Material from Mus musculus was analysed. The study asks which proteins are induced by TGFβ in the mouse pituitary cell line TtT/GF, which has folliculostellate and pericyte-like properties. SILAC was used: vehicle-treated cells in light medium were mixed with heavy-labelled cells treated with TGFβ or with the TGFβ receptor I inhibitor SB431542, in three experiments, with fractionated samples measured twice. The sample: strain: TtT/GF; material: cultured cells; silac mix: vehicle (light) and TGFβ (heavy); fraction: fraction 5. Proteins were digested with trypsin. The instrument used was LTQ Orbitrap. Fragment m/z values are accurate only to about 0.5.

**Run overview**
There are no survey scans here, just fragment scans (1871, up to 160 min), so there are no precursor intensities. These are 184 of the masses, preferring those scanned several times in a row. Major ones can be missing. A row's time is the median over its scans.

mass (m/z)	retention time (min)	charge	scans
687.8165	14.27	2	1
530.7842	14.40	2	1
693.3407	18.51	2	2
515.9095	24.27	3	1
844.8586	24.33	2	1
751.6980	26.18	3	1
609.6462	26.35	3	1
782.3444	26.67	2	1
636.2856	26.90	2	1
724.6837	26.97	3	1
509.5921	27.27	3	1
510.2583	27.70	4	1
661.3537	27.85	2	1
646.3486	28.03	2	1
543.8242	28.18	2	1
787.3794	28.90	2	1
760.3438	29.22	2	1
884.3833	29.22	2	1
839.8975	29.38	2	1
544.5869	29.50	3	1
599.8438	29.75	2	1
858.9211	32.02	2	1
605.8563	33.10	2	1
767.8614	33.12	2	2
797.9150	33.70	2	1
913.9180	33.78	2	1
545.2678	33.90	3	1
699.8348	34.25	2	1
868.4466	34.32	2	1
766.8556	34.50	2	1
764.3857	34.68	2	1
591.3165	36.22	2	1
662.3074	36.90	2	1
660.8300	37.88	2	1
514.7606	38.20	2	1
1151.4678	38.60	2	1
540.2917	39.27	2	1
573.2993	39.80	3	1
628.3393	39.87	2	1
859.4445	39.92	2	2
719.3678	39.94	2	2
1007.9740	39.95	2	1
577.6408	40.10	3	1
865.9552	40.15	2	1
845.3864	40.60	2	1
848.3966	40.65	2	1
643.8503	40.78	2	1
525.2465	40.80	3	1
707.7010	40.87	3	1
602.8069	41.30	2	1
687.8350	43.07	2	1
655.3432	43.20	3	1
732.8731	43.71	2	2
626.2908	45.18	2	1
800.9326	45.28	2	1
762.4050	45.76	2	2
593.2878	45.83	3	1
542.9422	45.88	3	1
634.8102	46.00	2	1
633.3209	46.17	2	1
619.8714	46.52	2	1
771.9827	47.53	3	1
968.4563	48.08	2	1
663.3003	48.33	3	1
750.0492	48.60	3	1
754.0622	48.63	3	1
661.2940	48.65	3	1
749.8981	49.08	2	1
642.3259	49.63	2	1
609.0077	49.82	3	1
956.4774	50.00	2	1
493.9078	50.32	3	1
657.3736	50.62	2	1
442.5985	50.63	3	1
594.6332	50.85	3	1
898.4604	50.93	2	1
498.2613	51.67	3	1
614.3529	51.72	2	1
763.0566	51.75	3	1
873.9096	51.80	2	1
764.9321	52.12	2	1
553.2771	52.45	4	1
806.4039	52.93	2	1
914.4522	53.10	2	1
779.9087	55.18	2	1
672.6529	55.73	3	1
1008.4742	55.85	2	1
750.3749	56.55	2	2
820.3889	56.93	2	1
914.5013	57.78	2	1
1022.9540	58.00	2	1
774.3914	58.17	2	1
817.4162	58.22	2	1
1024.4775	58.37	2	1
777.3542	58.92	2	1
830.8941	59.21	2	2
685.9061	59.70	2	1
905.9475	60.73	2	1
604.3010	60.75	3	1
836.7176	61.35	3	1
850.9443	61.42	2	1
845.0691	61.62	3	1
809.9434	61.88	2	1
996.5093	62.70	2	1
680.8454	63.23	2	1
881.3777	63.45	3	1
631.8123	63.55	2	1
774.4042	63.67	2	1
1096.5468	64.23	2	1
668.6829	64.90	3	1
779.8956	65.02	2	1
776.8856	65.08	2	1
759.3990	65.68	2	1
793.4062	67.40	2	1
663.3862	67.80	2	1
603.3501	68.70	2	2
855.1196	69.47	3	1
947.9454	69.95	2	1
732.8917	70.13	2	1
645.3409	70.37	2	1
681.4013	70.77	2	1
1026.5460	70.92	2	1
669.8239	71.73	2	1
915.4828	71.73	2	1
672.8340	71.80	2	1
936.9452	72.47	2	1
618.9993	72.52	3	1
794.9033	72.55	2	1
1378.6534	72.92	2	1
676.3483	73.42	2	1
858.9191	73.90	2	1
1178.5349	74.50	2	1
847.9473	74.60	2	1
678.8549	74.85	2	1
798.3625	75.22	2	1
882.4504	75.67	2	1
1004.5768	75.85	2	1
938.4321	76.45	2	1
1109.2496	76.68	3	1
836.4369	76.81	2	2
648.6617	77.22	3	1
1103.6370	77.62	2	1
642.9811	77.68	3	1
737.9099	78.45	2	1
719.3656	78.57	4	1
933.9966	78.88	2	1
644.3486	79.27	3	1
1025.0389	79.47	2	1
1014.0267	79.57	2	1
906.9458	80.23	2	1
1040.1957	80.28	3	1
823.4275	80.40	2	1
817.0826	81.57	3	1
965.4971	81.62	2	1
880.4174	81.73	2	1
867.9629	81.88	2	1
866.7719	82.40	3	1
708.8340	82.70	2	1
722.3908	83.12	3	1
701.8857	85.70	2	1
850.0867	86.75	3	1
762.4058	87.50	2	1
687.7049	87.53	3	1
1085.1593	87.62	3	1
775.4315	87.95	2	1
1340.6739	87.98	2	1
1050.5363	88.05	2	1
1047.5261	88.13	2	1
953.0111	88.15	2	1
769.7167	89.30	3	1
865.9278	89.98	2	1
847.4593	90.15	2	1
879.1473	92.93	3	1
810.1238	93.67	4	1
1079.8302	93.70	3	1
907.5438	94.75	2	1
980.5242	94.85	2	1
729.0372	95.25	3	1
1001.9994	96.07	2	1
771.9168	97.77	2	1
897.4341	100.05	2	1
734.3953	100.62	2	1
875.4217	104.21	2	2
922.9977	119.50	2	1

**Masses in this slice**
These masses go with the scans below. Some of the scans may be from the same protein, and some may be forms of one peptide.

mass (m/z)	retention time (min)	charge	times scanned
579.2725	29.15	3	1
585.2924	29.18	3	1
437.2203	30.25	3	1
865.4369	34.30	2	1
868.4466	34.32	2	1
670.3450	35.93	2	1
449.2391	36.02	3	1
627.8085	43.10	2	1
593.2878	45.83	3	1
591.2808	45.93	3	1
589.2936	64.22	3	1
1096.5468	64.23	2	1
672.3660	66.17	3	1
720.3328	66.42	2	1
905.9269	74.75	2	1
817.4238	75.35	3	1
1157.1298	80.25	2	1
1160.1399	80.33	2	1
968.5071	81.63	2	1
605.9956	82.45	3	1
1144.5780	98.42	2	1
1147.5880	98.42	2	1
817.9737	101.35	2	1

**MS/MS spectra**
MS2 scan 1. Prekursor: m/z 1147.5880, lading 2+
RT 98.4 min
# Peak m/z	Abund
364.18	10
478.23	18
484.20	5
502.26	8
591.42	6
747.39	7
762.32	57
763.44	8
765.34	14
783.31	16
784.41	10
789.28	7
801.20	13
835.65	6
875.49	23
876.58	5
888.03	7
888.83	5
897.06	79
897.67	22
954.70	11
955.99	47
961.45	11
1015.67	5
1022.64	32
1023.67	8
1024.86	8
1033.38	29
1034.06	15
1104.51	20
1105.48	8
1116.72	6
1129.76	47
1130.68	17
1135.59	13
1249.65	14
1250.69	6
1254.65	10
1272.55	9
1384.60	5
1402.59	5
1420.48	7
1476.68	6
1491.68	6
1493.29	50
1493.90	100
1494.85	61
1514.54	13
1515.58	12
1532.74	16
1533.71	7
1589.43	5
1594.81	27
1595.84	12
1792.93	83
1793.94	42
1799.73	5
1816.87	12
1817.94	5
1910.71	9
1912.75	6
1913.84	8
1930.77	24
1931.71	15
Likeliest peptide: VEGSEPTTPFNLFIGNLNPNK[+6.0201]
Match confidence: 0.99
From: Nucleolin (Ncl, P09405)
Matched peaks: y3 (364.18); y4 (478.23); y5 (591.42); y7 (762.32); y8 (875.49); y9 (1022.64); y10 (1135.59); y11 (1249.65); y13 (1493.90); y13^2 (747.39); y14 (1594.81); y16 (1792.93); y16^2 (897.06); y17^2 (961.45); y19^2 (1033.38); b5 (502.26); b8 (801.20); b12 (1272.55); b14 (1532.74); b17 (1816.87); b18 (1930.77); y13-NH3 (1476.68); y16-H2O^2 (888.03); b5-H2O (484.20); b8-H2O (783.31); b12-H2O (1254.65); b13-NH3 (1402.59); b17-NH3 (1799.73); b18-NH3 (1913.84); y7 M+1 (763.44); b8-H2O M+1 (784.41); y8 M+1 (876.58); y9 M+1 (1023.67); y11 M+1 (1250.69); y13 M+1 (1494.85); b14 M+1 (1533.71); y14 M+1 (1595.84); y16 M+1 (1793.94); b17 M+1 (1817.94); b18 M+1 (1931.71)

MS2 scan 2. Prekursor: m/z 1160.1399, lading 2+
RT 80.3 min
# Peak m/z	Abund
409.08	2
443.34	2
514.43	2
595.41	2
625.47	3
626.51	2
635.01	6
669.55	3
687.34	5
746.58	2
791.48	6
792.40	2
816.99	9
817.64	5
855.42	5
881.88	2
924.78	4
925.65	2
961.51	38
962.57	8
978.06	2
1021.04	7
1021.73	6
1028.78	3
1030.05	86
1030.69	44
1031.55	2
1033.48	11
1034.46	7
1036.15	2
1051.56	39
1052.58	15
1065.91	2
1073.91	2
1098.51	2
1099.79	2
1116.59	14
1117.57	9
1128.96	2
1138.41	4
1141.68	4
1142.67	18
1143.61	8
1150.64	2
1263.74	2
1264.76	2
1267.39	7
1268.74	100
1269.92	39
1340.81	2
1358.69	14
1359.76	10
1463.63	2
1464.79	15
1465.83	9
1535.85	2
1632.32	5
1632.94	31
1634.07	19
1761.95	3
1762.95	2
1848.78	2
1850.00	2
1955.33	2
Likeliest peptide: FIPLSEPAPVPPIPNEQQLAR[+6.0201]
Match confidence: 0.90
From: COP9 signalosome complex subunit 8 (Cops8, Q8VBV7)
Matched peaks: y8 (961.51); y11 (1268.74); y11^2 (635.01); y13 (1464.79); y14 (1535.85); y15 (1632.94); y15^2 (816.99); y16 (1761.95); y19^2 (1030.05); b6 (687.34); b8 (855.42); b10 (1051.56); b13 (1358.69); y19-H2O^2 (1021.04); b10-H2O (1033.48); b13-H2O (1340.81); y8 M+1 (962.57); b10-H2O M+1 (1034.46); b10 M+1 (1052.58); y11 M+1 (1269.92); b13 M+1 (1359.76); y13 M+1 (1465.83); y15 M+1 (1634.07); y16 M+1 (1762.95)

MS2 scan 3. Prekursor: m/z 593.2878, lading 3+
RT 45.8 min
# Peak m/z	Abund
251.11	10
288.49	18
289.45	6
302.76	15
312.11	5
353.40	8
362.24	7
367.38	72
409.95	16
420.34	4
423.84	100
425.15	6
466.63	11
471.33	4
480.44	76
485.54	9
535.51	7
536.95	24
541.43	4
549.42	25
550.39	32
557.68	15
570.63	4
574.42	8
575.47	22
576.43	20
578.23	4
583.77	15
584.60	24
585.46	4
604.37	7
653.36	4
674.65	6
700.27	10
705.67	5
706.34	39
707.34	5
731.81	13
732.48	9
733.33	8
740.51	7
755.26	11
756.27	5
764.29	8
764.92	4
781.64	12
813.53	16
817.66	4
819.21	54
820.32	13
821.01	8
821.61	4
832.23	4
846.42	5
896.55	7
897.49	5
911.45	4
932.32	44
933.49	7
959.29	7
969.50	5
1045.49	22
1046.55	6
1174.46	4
Likeliest peptide: HLESHELLLDC[+57.0215]YDK[+6.0201]
Match confidence: 0.99
From: WASH complex subunit 4 (Washc4, Q3UMB9)
Matched peaks: y5 (706.34); y6 (819.21); y7 (932.32); y7^2 (466.63); y8 (1045.49); y9 (1174.46); y11^2 (700.27); y12^2 (764.29); y13^2 (821.01); b2 (251.11); b5 (604.37); b5^2 (302.76); b6^2 (367.38); b7 (846.42); b7^2 (423.84); b8 (959.29); b8^2 (480.44); b9^2 (536.95); b13^2 (813.53); b3-H2O (362.24); y5 M+1 (707.34); y6 M+1 (820.32); y7 M+1 (933.49); y8 M+1 (1046.55)

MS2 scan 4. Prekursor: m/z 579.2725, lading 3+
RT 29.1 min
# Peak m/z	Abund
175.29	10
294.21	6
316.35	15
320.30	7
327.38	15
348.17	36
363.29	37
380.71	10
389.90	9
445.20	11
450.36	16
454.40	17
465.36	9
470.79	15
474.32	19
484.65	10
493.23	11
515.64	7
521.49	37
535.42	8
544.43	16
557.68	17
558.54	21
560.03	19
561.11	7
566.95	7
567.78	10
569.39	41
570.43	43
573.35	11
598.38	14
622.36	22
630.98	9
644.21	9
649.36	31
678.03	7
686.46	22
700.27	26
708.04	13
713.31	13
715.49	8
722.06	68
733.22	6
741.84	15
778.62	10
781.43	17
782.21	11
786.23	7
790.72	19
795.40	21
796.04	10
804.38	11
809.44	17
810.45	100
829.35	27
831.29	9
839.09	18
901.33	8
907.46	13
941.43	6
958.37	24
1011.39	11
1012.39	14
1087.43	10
Likeliest peptide: RPAEDMEEEQAFKR
Match confidence: 0.99
From: Heterogeneous nuclear ribonucleoprotein K (Hnrnpk, P61979)
Matched peaks: y1 (175.29); y3 (450.36); y4 (521.49); y5 (649.36); y6 (778.62); y7 (907.46); y12^2 (741.84); y13^2 (790.72); b5 (569.39); b6 (700.27); b7 (829.35); b8 (958.37); b9 (1087.43); b9^2 (544.43); b11^2 (644.21); b8-NH3 (941.43); b8-H2O^2 (470.79); b9-H2O^2 (535.42); y6^2 or y9^3 (389.90); y7^2 or b4 (454.40); b13^2 or y13-H2O^2 (781.43); precursor-H2O^3 (573.35)

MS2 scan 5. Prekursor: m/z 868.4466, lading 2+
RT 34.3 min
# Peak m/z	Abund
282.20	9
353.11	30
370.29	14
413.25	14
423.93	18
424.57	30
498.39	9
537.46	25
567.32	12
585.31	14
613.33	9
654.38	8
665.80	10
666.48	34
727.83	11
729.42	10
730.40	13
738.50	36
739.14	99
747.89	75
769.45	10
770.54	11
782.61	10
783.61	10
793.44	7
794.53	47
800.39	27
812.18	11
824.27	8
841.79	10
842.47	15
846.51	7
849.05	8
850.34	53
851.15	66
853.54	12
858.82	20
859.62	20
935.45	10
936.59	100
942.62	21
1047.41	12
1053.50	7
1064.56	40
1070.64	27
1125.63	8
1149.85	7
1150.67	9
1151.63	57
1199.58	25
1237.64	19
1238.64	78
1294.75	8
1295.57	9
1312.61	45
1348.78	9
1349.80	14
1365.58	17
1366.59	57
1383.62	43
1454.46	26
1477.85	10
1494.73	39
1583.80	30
Likeliest peptide: LQQQSSQAAQELAAEK[+6.0201]
Match confidence: 0.99
From: Early endosome antigen 1 (Eea1, Q8BL66)
Matched peaks: y2 (282.20); y3 (353.11); y5 (537.46); y6 (666.48); y7 (794.53); y9 (936.59); y10 (1064.56); y11 (1151.63); y12 (1238.64); y13 (1366.59); y14 (1494.73); y14^2 (747.89); y15^2 (812.18); b3 (370.29); b4 (498.39); b5 (585.31); b7 (800.39); b9 (942.62); b10 (1070.64); b11 (1199.58); b12 (1312.61); b13 (1383.62); b15 (1583.80); y13-H2O (1348.78); b5-H2O (567.32); b6-H2O (654.38); b8-H2O (853.54); b10-NH3 (1053.50); b12-H2O (1294.75); b12-NH3 (1295.57); b13-H2O (1365.58)

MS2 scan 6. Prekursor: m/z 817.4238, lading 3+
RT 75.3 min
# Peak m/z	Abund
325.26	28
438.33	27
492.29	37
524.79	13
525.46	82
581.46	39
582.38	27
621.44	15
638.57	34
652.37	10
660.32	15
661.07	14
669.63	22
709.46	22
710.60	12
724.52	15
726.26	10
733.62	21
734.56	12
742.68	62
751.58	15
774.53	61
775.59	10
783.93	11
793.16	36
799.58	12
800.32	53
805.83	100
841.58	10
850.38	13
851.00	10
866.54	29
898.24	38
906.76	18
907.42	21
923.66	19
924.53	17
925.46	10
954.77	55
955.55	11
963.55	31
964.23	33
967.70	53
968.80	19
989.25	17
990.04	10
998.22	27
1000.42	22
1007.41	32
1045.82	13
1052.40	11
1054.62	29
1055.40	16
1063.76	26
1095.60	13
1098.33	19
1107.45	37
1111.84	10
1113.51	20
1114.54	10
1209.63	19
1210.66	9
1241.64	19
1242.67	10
Likeliest peptide: LSVFHGETEIQNQTDLLSLSGR[+6.0201]
Match confidence: 0.99
From: Isoleucine--tRNA ligase, cytoplasmic (Iars1, Q8BU30)
Matched peaks: y3 (325.26); y4 (438.33); y5 (525.46); y6 (638.57); y7 (751.58); y8 (866.54); y9 (967.70); y10 (1095.60); y11 (1209.63); y13^2 (726.26); b9 (1000.42); b10 (1113.51); b11 (1241.64); b13^2 (742.68); b14^2 (793.16); b15^2 (850.38); b16^2 (907.42); b17^2 (963.55); b18^2 (1007.41); b19^2 (1063.76); b20^2 (1107.45); b16-H2O^2 (898.24); b17-H2O^2 (954.77); b18-H2O^2 (998.22); b19-H2O^2 (1054.62); b20-H2O^2 (1098.33); b11^2 or y6-NH3 (621.44); y12^2 or b12-H2O^2 (669.63); b13-H2O^2 or y7-H2O (733.62); y9 M+1 (968.80); b10 M+1 (1114.54); y11 M+1 (1210.66); b11 M+1 (1242.67)

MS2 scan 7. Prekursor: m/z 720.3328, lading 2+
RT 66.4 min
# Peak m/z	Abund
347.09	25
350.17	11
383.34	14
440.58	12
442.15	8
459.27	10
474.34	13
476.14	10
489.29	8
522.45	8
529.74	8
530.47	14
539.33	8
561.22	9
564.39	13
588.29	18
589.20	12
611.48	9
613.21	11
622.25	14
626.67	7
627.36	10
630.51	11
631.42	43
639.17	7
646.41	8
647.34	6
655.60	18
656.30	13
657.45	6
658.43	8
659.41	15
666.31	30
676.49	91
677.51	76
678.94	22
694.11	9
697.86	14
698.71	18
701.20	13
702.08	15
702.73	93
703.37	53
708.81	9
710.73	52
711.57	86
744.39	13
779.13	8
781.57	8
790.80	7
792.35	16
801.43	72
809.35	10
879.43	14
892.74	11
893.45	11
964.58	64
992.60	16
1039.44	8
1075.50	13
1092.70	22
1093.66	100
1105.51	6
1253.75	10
Likeliest peptide: WC[+57.0215]EYGLTFTEK[+6.0201]
Match confidence: 0.99
From: Non-selective voltage-gated ion channel VDAC2 (Vdac2, Q60930)
Matched peaks: y3 (383.34); y4 (530.47); y5 (631.42); y6 (744.39); y7 (801.43); y8 (964.58); y9 (1093.66); y10 (1253.75); y10^2 (627.36); b2 (347.09); b3 (476.14); b4 (639.17); b6 (809.35); b8-H2O (1039.44); precursor-H2O^2 (711.57)

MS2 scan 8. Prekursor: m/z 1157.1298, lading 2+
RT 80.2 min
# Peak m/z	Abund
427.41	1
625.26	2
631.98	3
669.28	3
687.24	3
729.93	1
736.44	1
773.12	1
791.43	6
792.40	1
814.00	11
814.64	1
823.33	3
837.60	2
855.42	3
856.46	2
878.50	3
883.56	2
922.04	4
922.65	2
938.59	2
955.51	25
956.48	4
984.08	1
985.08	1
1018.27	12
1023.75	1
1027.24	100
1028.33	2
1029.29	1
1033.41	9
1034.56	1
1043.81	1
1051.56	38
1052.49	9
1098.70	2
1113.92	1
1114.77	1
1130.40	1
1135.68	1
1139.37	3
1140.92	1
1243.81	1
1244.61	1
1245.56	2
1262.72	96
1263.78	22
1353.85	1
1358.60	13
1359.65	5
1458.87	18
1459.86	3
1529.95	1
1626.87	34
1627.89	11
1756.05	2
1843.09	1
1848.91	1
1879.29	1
Relative to scan 2, this peptide measures about 6.02 Da lighter. Shared peaks include scan 2's b6, b8, b10 and b13. Moved by the same mass, divided by the ion's charge: scan 2's y8 to 955.51, y11 to 1262.72, y11^2 to 631.98, y13 to 1458.87, y15 to 1626.87.
Likeliest peptide: FIPLSEPAPVPPIPNEQQLAR
Match confidence: 0.90
From: COP9 signalosome complex subunit 8 (Cops8, Q8VBV7)
Matched peaks: y8 (955.51); y11 (1262.72); y11^2 (631.98); y13 (1458.87); y15 (1626.87); y15^2 (814.00); y16^2 (878.50); y17^2 (922.04); y19^2 (1027.24); b6 (687.24); b8 (855.42); b10 (1051.56); b13 (1358.60); y19-H2O^2 (1018.27); b6-H2O (669.28); b10-H2O (1033.41); b8 M+1 (856.46); y8 M+1 (956.48); b10-H2O M+1 (1034.56); b10 M+1 (1052.49); y11 M+1 (1263.78); b13 M+1 (1359.65); y13 M+1 (1459.86); y15 M+1 (1627.89)

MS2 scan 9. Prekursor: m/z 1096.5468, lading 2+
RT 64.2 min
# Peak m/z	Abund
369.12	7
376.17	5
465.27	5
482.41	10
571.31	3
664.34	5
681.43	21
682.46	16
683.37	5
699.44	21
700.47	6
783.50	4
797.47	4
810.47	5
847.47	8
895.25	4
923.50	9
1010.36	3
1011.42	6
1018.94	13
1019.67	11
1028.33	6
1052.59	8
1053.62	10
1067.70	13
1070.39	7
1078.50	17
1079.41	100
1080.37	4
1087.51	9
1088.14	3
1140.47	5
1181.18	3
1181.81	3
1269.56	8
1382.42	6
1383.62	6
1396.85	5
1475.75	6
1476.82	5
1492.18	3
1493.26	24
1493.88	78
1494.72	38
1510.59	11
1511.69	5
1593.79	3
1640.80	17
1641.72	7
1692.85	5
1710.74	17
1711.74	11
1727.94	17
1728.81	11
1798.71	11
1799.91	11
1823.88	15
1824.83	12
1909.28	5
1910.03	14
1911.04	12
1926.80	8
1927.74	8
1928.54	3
Likeliest peptide: HQQASFPSQEELQTVISEK[+6.0201]
Match confidence: 0.99
From: Kinectin (Ktn1, Q61595)
Matched peaks: y3 (369.12); y4 (482.41); y7 (810.47); y8 (923.50); y9 (1052.59); y10 (1181.81); y12 (1396.85); y13 (1493.88); y14 (1640.80); y15 (1727.94); y16 (1798.71); y17 (1926.80); y18^2 (1028.33); b6 (699.44); b9 (1011.42); b10 (1140.47); b11 (1269.56); b13 (1510.59); b15 (1710.74); b16 (1823.88); y6-H2O (664.34); y13-H2O (1475.75); y17-NH3 (1910.03); b3-H2O (376.17); b6-H2O (681.43); b14-H2O (1593.79); b15-H2O (1692.85); precursor-H2O^2 (1087.51); b6 M+1 (700.47); y13 M+1 (1494.72); b13 M+1 (1511.69); y14 M+1 (1641.72); b15 M+1 (1711.74); y15 M+1 (1728.81); y16 M+1 (1799.91); b16 M+1 (1824.83); y17 M+1 (1927.74)

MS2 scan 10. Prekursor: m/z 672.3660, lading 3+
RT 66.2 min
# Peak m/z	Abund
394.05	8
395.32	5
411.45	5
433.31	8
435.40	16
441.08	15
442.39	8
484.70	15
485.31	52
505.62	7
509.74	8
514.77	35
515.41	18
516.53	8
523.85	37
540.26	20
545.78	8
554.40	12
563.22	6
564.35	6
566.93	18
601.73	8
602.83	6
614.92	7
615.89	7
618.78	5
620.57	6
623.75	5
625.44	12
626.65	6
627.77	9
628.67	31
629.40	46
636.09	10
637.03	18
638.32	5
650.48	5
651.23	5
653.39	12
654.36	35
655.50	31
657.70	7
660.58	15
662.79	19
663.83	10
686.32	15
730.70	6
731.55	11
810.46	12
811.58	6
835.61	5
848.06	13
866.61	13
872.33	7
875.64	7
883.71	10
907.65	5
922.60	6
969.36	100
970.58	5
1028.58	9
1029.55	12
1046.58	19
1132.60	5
Likeliest peptide: QLK[+6.0201]PPAELYPEDINTFK[+6.0201]
Match confidence: 0.90
From: MICOS complex subunit Mic60 (Immt, Q8CAQ8)
Matched peaks: y4 (515.41); y8 (969.36); y8^2 (485.31); y9 (1132.60); y9^2 (566.93); b8 (883.71); b8^2 (442.39); b9 (1046.58); b9^2 (523.85); b11^2 (637.03); b8-H2O^2 (433.31); b9-H2O (1028.58); b9-H2O^2 (514.77); y5 or b11-NH3^2 (628.67); y4 M+1 (516.53)

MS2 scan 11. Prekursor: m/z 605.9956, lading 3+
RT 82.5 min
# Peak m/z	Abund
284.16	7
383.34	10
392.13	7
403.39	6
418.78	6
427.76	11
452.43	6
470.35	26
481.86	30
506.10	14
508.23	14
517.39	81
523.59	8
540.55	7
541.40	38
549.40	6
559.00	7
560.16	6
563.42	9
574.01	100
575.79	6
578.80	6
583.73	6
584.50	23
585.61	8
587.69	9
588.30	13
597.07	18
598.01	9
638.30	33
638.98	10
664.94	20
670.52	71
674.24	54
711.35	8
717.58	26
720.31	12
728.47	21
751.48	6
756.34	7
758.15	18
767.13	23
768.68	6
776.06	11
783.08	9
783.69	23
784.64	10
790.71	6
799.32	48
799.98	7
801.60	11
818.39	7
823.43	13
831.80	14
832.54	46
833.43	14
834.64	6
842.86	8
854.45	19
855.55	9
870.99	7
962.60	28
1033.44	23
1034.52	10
Likeliest peptide: TIR[+6.0201]PMDIEAIEASVMK[+6.0201]
Match confidence: 0.99
From: Pyruvate dehydrogenase E1 component subunit beta, mitochondrial (Pdhb, Q9D051)
Matched peaks: y2 (284.16); y3 (383.34); y4 (470.35); y5 (541.40); y6 (670.52); y7 (783.69); y8 (854.45); y8^2 (427.76); y14^2 (801.60); b8 (962.60); b8^2 (481.86); b9 (1033.44); b9^2 (517.39); b10^2 (574.01); b11^2 (638.30); b12^2 (674.24); b13^2 (717.58); b14^2 (767.13); b15^2 (832.54); y4-H2O (452.43); y8-H2O^2 (418.78); b5-NH3 (588.30); b12-H2O^2 (664.94); b14-H2O^2 (758.15); b6 or y13^2 (720.31); y7 M+1 (784.64); y8 M+1 (855.55); b9 M+1 (1034.52)

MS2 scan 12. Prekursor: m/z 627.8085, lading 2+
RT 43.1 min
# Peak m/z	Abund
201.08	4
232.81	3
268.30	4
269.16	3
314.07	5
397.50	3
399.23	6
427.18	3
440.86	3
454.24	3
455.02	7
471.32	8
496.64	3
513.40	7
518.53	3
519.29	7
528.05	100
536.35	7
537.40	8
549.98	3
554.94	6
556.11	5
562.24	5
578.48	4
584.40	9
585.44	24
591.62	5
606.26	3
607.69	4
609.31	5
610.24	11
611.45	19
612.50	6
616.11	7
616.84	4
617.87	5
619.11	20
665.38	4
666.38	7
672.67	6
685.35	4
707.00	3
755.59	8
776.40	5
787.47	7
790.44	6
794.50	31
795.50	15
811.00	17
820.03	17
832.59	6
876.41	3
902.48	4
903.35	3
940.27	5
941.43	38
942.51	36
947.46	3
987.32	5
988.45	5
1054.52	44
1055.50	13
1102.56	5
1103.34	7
Likeliest peptide: SIIFEEHMDK[+6.0201]
Match confidence: 0.99
From: 3-hydroxyisobutyryl-CoA hydrolase, mitochondrial (Hibch, Q8QZS1)
Matched peaks: y2 (268.30); y3 (399.23); y4 (536.35); y5 (665.38); y6 (794.50); y7 (941.43); y8 (1054.52); y8^2 (528.05); y9^2 (584.40); b2 (201.08); b9 (1102.56); y6-H2O (776.40); precursor-H2O^2 (619.11); y6 M+1 (795.50); y8 M+1 (1055.50)

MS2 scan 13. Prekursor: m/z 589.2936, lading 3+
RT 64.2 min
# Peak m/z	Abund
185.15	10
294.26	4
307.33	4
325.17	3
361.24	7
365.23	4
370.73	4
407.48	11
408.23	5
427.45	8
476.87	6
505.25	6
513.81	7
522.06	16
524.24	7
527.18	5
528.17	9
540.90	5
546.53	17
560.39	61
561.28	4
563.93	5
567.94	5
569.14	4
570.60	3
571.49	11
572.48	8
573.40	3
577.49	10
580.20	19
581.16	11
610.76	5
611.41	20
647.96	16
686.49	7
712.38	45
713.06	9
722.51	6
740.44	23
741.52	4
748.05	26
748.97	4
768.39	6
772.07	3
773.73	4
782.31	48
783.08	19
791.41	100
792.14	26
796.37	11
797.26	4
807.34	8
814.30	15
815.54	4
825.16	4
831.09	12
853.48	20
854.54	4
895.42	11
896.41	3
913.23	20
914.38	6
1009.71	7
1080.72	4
Likeliest peptide: SPSAEDVAGVLESYHAK[+6.0201]
Match confidence: 0.99
From: 3-hydroxyisobutyryl-CoA hydrolase, mitochondrial (Hibch, Q8QZS1)
Matched peaks: y3 (361.24); y4 (524.24); y5 (611.41); y6 (740.44); y7 (853.48); y7^2 (427.45); y8^2 (476.87); y9 (1009.71); y10 (1080.72); y10^2 (540.90); y12^2 (647.96); y13^2 (712.38); y14^2 (748.05); y15^2 (791.41); y15^3 (528.17); y16^3 (560.39); b2 (185.15); b9 (814.30); b11^2 (513.81); b15^2 (772.07); b16^2 (807.34); y16-H2O^2 (831.09); b4-H2O (325.17); b9-H2O (796.37); b10-H2O (895.42); y6 M+1 (741.52); b9-H2O M+1 (797.26); y7 M+1 (854.54); b10-H2O M+1 (896.41)

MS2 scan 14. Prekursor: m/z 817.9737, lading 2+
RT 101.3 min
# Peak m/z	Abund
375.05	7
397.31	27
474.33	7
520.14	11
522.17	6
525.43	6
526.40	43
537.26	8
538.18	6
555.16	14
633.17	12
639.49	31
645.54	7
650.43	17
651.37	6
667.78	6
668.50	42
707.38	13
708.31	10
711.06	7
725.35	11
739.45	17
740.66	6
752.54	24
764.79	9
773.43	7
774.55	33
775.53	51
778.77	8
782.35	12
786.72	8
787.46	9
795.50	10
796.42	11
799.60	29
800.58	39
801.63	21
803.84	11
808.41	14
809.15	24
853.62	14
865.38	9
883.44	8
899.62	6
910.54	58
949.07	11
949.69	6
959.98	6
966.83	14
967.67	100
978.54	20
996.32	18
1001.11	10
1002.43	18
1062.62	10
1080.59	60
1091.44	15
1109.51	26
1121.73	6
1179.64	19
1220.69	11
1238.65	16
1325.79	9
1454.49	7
Likeliest peptide: TLLQVLGGTLLESER[+6.0201]
Match confidence: 0.99
From: Nucleolar protein 9 (Nop9, Q8BMC4)
Matched peaks: y3 (397.31); y4 (526.40); y5 (639.49); y6 (752.54); y7 (853.62); y8 (910.54); y9 (967.67); y10 (1080.59); y11 (1179.64); y13^2 (711.06); b5 (555.16); b6 (668.50); b7 (725.35); b8 (782.35); b9 (883.44); b12 (1238.65); b13 (1325.79); y9-H2O (949.69); y10-H2O (1062.62); y12-H2O^2 (645.54); b5-H2O (537.26); b6-H2O (650.43); b7-H2O (707.38); b10-H2O (978.54); b12-H2O (1220.69); precursor-H2O^2 (809.15)

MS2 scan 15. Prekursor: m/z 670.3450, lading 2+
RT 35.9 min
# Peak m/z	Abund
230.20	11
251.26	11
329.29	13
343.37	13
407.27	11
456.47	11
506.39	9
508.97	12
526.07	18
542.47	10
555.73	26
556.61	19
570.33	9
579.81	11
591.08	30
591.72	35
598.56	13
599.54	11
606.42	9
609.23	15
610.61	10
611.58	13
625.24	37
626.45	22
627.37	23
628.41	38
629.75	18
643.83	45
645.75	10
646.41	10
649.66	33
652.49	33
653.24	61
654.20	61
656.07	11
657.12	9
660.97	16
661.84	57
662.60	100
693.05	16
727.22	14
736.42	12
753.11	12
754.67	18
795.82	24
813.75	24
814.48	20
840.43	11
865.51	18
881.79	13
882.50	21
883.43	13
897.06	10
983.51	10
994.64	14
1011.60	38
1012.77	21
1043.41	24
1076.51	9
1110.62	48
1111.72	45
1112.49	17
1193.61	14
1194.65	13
Likeliest peptide: TQVEQEVEHLK
Match confidence: 0.99
From: Optineurin (Optn, Q8K3K8)
Matched peaks: y5 (625.24); y6 (754.67); y7 (882.50); y8 (1011.60); y8^2 (506.39); y9 (1110.62); b2 (230.20); b3 (329.29); b7 (814.48); b10 (1193.61); y6-H2O (736.42); y7-NH3 (865.51); precursor-H2O^2 (661.84); y7 M+1 (883.43); y8 M+1 (1012.77); b10 M+1 (1194.65)

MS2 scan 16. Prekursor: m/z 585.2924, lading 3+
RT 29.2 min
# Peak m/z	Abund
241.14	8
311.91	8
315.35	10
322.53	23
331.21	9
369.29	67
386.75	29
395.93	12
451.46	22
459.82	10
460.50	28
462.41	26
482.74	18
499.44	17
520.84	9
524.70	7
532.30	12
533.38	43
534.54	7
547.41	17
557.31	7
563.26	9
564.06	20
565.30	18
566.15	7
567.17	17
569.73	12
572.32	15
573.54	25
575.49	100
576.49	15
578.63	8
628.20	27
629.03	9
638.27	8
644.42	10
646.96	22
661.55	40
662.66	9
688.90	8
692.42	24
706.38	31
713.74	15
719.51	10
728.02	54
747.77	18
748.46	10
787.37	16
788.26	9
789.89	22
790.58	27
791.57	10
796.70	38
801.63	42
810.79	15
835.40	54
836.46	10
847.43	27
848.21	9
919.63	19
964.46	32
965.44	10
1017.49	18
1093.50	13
Likeliest peptide: R[+6.0201]PAEDMEEEQAFK[+6.0201]R[+6.0201]
Match confidence: 0.99
From: Heterogeneous nuclear ribonucleoprotein K (Hnrnpk, P61979)
Matched peaks: y2 (315.35); y3 (462.41); y4 (533.38); y5 (661.55); y6 (790.58); y6^2 (395.93); y7 (919.63); y7^2 (460.50); y13^2 (796.70); b3 (331.21); b5 (575.49); b6 (706.38); b7 (835.40); b8 (964.46); b8^2 (482.74); b9 (1093.50); b11^2 (646.96); b5-H2O (557.31); b9^2 or a5 (547.41); b13^2 or y13-H2O^2 (787.37); y4 M+1 (534.54); b5 M+1 (576.49); y5 M+1 (662.66); y6 M+1 (791.57); b7 M+1 (836.46); b8 M+1 (965.44)

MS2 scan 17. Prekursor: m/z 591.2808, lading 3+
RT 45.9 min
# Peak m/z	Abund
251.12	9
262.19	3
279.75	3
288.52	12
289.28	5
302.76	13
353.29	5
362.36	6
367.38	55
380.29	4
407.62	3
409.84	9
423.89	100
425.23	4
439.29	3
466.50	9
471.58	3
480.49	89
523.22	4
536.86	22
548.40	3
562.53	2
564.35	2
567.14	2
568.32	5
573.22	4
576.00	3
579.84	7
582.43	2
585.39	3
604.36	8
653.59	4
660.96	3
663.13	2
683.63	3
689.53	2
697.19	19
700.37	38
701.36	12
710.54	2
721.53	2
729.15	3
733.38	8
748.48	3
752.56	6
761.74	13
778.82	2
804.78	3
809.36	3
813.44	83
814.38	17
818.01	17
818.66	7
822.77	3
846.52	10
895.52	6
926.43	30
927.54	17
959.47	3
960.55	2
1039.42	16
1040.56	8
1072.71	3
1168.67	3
Against scan 3, this peptide measures about 6.02 Da lighter. Recurring here: that scan's b5, b5^2, b6^2, b7, b7^2, b8, b8^2 and b9^2. Moved by the same mass: scan 3's y5 to 700.37, y6 to 813.44, y7 to 926.43, y8 to 1039.42, y9 to 1168.67.
Likeliest peptide: HLESHELLLDC[+57.0215]YDK
Match confidence: 0.99
From: WASH complex subunit 4 (Washc4, Q3UMB9)
Matched peaks: y2 (262.19); y3 (425.23); y5 (700.37); y6 (813.44); y7 (926.43); y8 (1039.42); y9 (1168.67); y10^2 (653.59); y11^2 (697.19); y12^2 (761.74); y13^2 (818.01); b2 (251.12); b3 (380.29); b5 (604.36); b5^2 (302.76); b6 (733.38); b6^2 (367.38); b7 (846.52); b7^2 (423.89); b8 (959.47); b8^2 (480.49); b9 (1072.71); b9^2 (536.86); y4-NH3 (568.32); y5 M+1 (701.36); y6 M+1 (814.38); y7 M+1 (927.54); b8 M+1 (960.55); y8 M+1 (1040.56)

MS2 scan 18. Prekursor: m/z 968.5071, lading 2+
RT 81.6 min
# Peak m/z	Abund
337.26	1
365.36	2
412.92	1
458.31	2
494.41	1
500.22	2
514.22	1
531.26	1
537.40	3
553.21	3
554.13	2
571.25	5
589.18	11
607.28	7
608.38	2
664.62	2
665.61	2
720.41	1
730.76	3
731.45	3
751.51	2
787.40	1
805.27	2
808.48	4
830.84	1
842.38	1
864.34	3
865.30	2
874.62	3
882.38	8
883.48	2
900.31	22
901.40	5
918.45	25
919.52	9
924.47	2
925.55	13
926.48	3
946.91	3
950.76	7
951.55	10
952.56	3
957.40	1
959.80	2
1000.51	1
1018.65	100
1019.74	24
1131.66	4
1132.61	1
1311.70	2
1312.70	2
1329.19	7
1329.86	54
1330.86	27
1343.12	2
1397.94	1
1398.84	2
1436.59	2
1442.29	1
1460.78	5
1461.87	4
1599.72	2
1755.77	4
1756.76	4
Likeliest peptide: TSSAEMPTIPLGSAVEAIR[+6.0201]
Match confidence: 0.99
From: MICOS complex subunit Mic60 (Immt, Q8CAQ8)
Matched peaks: y8 (808.48); y10 (1018.65); y11 (1131.66); y13 (1329.86); y13^2 (665.61); y14 (1460.78); y17^2 (874.62); b6 (607.28); b9 (918.45); b18 (1755.77); y13-H2O (1311.70); b6-H2O (589.18); b8-H2O (787.40); b9-H2O (900.31); b6 M+1 (608.38); b9-H2O M+1 (901.40); b9 M+1 (919.52); y10 M+1 (1019.74); y11 M+1 (1132.61); y13 M+1 (1330.86); y14 M+1 (1461.87); b18 M+1 (1756.76)

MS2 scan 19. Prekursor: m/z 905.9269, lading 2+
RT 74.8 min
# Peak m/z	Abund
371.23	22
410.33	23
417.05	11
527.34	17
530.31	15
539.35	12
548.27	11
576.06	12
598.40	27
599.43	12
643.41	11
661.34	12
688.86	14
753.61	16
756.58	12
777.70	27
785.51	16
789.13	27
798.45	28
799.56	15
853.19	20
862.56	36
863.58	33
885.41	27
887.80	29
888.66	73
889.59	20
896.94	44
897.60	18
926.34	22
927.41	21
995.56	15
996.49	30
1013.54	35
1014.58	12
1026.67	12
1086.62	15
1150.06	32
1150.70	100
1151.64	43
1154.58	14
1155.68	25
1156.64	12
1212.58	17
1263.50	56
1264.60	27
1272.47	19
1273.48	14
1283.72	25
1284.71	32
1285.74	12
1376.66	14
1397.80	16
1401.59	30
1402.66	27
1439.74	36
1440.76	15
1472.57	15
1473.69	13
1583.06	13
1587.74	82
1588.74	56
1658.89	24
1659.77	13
Likeliest peptide: SFAELLHQC[+57.0215]WEADAK[+6.0201]
Match confidence: 0.99
From: Mitogen-activated protein kinase kinase kinase 20 (Map3k20, Q9ESL4)
Matched peaks: y4 (410.33); y5 (539.35); y7 (885.41); y8 (1013.54); y9 (1150.70); y9^2 (576.06); y10 (1263.50); y11 (1376.66); y11^2 (688.86); y12^2 (753.61); y13^2 (789.13); y14^2 (862.56); b5 (548.27); b6 (661.34); b7 (798.45); b8 (926.34); b9 (1086.62); b10 (1272.47); b11 (1401.59); b12 (1472.57); b13 (1587.74); b14 (1658.89); y8-H2O (995.56); y8-NH3 (996.49); b4-H2O (417.05); b5-H2O (530.31); b6-H2O (643.41); precursor-H2O^2 (896.94); b7 M+1 (799.56); y8 M+1 (1014.58); y9 M+1 (1151.64); y10 M+1 (1264.60); b10 M+1 (1273.48); b11 M+1 (1402.66); b12 M+1 (1473.69); b13 M+1 (1588.74); b14 M+1 (1659.77)

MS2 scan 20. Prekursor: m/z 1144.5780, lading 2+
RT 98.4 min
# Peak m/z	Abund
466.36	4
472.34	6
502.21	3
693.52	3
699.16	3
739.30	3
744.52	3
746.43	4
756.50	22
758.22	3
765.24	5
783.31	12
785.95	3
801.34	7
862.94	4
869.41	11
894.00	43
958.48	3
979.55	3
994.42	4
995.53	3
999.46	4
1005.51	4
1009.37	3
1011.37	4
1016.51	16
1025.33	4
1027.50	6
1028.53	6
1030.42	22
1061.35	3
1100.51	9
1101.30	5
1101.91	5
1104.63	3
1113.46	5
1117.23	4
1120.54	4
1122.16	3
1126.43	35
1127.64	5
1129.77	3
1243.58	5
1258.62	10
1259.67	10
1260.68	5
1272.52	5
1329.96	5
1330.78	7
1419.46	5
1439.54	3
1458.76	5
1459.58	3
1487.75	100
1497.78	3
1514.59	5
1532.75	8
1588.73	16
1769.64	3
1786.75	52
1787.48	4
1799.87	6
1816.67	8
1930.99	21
Relative to scan 1, the neutral mass is about 6.02 Da lighter. Shared peaks include that scan's b5, b8, b12, b14 and b18. Moved by the same mass: scan 1's y4 to 472.34, y7 to 756.50, y8 to 869.41, y9 to 1016.51, y10 to 1129.77.
Likeliest peptide: VEGSEPTTPFNLFIGNLNPNK
Match confidence: 0.99
From: Nucleolin (Ncl, P09405)
Matched peaks: y4 (472.34); y6 (699.16); y7 (756.50); y8 (869.41); y9 (1016.51); y10 (1129.77); y11 (1243.58); y13 (1487.75); y13^2 (744.52); y14 (1588.73); y16 (1786.75); y16^2 (894.00); y17^2 (958.48); y19^2 (1030.42); b5 (502.21); b8 (801.34); b12 (1272.52); b13 (1419.46); b14 (1532.75); b18 (1930.99); y7-NH3 (739.30); y9-NH3 (999.46); b8-H2O (783.31); b10-H2O (1027.50); b14-H2O (1514.59); b17-NH3 (1799.87)

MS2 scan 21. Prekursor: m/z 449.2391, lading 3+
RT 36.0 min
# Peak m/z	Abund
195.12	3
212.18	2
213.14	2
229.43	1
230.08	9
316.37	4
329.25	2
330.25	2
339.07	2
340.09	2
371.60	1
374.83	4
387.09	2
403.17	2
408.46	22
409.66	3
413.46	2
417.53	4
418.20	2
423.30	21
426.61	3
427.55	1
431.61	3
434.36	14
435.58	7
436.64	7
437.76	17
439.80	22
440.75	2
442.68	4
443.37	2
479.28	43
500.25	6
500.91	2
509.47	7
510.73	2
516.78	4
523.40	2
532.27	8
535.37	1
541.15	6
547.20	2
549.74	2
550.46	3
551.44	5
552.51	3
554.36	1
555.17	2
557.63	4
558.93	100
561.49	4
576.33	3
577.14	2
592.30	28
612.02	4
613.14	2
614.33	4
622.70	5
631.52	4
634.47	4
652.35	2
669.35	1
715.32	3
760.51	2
Relative to scan 15, this peptide measures about 6.02 Da heavier. Recurring here: that scan's b2. Shifted by that mass, divided by the ion's charge: scan 15's y5 to 631.52, y8^2 to 509.47.
Likeliest peptide: TQVEQEVEHLK[+6.0201]
Match confidence: 0.99
From: Optineurin (Optn, Q8K3K8)
Matched peaks: y4 (532.27); y5 (631.52); y5^2 (316.37); y8^2 (509.47); y9^2 (558.93); b2 (230.08); b6 (715.32)

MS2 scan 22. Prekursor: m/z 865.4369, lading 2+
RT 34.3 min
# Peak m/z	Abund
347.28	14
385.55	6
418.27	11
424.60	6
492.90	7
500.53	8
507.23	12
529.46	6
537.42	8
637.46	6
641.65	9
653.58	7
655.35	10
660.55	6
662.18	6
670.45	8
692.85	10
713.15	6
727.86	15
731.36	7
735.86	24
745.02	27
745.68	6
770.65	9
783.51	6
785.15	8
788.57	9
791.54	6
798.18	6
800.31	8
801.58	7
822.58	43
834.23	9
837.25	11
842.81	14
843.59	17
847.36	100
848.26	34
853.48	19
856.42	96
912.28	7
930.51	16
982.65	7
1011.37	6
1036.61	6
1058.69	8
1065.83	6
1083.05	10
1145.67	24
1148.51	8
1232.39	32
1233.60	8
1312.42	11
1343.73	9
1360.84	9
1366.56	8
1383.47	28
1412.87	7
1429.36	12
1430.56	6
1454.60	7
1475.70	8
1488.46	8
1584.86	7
Against scan 5, the neutral mass is about 6.02 Da lighter. The peaks in common include scan 5's b7 and b13. Shifted by that mass: that scan's y3 to 347.28, y6 to 660.55, y7 to 788.57, y9 to 930.51, y10 to 1058.69.
Likeliest peptide: LQQQSSQAAQELAAEK
Match confidence: 0.99
From: Early endosome antigen 1 (Eea1, Q8BL66)
Matched peaks: y3 (347.28); y4 (418.27); y6 (660.55); y7 (788.57); y9 (930.51); y10 (1058.69); y11 (1145.67); y12 (1232.39); y13 (1360.84); y14^2 (745.02); b7 (800.31); b13 (1383.47); b14 (1454.60); y13-NH3 (1343.73); y14-H2O^2 (735.86); b6-NH3 (655.35); b7-NH3 (783.51); b8-H2O (853.48); b13-NH3 (1366.56); precursor-H2O^2 (856.42)

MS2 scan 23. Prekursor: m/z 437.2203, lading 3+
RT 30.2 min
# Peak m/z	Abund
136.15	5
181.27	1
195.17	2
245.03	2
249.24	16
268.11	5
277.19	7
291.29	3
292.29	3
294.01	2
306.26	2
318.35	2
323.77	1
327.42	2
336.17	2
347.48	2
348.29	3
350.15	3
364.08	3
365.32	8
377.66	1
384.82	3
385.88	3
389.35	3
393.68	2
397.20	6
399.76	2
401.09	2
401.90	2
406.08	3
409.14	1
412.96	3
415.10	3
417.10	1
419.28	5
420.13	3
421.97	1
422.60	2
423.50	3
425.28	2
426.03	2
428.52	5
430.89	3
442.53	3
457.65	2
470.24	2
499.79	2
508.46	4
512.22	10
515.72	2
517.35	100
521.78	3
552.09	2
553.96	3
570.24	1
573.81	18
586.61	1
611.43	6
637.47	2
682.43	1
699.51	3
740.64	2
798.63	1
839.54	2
Likeliest peptide: YLGHVEVDESR[+6.0201]
Match confidence: 0.99
From: Protein numb homolog (Numb, Q9QZS3)
Matched peaks: y2 (268.11); y3 (397.20); y4 (512.22); y5 (611.43); y7 (839.54); y9^2 (517.35); y10^2 (573.81); b2 (277.19); b6^2 (350.15); b9^2 (521.78); a2 (249.24)

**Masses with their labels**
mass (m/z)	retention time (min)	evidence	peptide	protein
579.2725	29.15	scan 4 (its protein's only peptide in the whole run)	RPAEDMEEEQAFKR	Hnrnpk (rests on one peptide)
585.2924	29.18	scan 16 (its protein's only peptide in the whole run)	R[+6.0201]PAEDMEEEQAFK[+6.0201]R[+6.0201]	Hnrnpk (rests on one peptide)
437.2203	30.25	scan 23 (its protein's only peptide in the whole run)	YLGHVEVDESR[+6.0201]	Numb (rests on one peptide)
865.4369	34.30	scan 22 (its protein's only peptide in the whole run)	LQQQSSQAAQELAAEK	Eea1 (rests on one peptide)
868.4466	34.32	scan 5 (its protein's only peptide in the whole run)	LQQQSSQAAQELAAEK[+6.0201]	Eea1 (rests on one peptide)
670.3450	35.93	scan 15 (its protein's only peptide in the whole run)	TQVEQEVEHLK	Optn (rests on one peptide)
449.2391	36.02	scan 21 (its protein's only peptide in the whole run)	TQVEQEVEHLK[+6.0201]	Optn (rests on one peptide)
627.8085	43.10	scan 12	SIIFEEHMDK[+6.0201]	Hibch
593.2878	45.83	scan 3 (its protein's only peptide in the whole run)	HLESHELLLDC[+57.0215]YDK[+6.0201]	Washc4 (rests on one peptide)
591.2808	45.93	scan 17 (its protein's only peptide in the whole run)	HLESHELLLDC[+57.0215]YDK	Washc4 (rests on one peptide)
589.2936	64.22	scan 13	SPSAEDVAGVLESYHAK[+6.0201]	Hibch
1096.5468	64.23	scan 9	HQQASFPSQEELQTVISEK[+6.0201]	Ktn1
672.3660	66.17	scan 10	QLK[+6.0201]PPAELYPEDINTFK[+6.0201]	Immt
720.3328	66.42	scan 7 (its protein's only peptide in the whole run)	WC[+57.0215]EYGLTFTEK[+6.0201]	Vdac2 (rests on one peptide)
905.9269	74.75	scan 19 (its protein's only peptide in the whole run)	SFAELLHQC[+57.0215]WEADAK[+6.0201]	Map3k20 (rests on one peptide)
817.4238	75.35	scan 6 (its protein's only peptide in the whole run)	LSVFHGETEIQNQTDLLSLSGR[+6.0201]	Iars1 (rests on one peptide)
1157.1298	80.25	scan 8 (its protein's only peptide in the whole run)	FIPLSEPAPVPPIPNEQQLAR	Cops8 (rests on one peptide)
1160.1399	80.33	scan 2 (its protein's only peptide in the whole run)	FIPLSEPAPVPPIPNEQQLAR[+6.0201]	Cops8 (rests on one peptide)
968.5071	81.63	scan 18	TSSAEMPTIPLGSAVEAIR[+6.0201]	Immt
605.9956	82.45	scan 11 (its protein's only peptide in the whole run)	TIR[+6.0201]PMDIEAIEASVMK[+6.0201]	Pdhb (rests on one peptide)
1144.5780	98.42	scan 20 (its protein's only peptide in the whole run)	VEGSEPTTPFNLFIGNLNPNK	Ncl (rests on one peptide)
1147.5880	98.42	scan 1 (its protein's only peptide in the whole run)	VEGSEPTTPFNLFIGNLNPNK[+6.0201]	Ncl (rests on one peptide)
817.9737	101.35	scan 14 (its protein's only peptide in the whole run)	TLLQVLGGTLLESER[+6.0201]	Nop9 (rests on one peptide)

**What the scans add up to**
- Scans 10 and 18: 2 peptides of MICOS complex subunit Mic60 (Immt, Q8CAQ8). These scans cover residues 581-599 and 672-688 of its 757 residues.
- Scans 12 and 13: 2 peptides of 3-hydroxyisobutyryl-CoA hydrolase, mitochondrial (Hibch, Q8QZS1). These scans cover residues 233-249 and 257-266 of its 385 residues.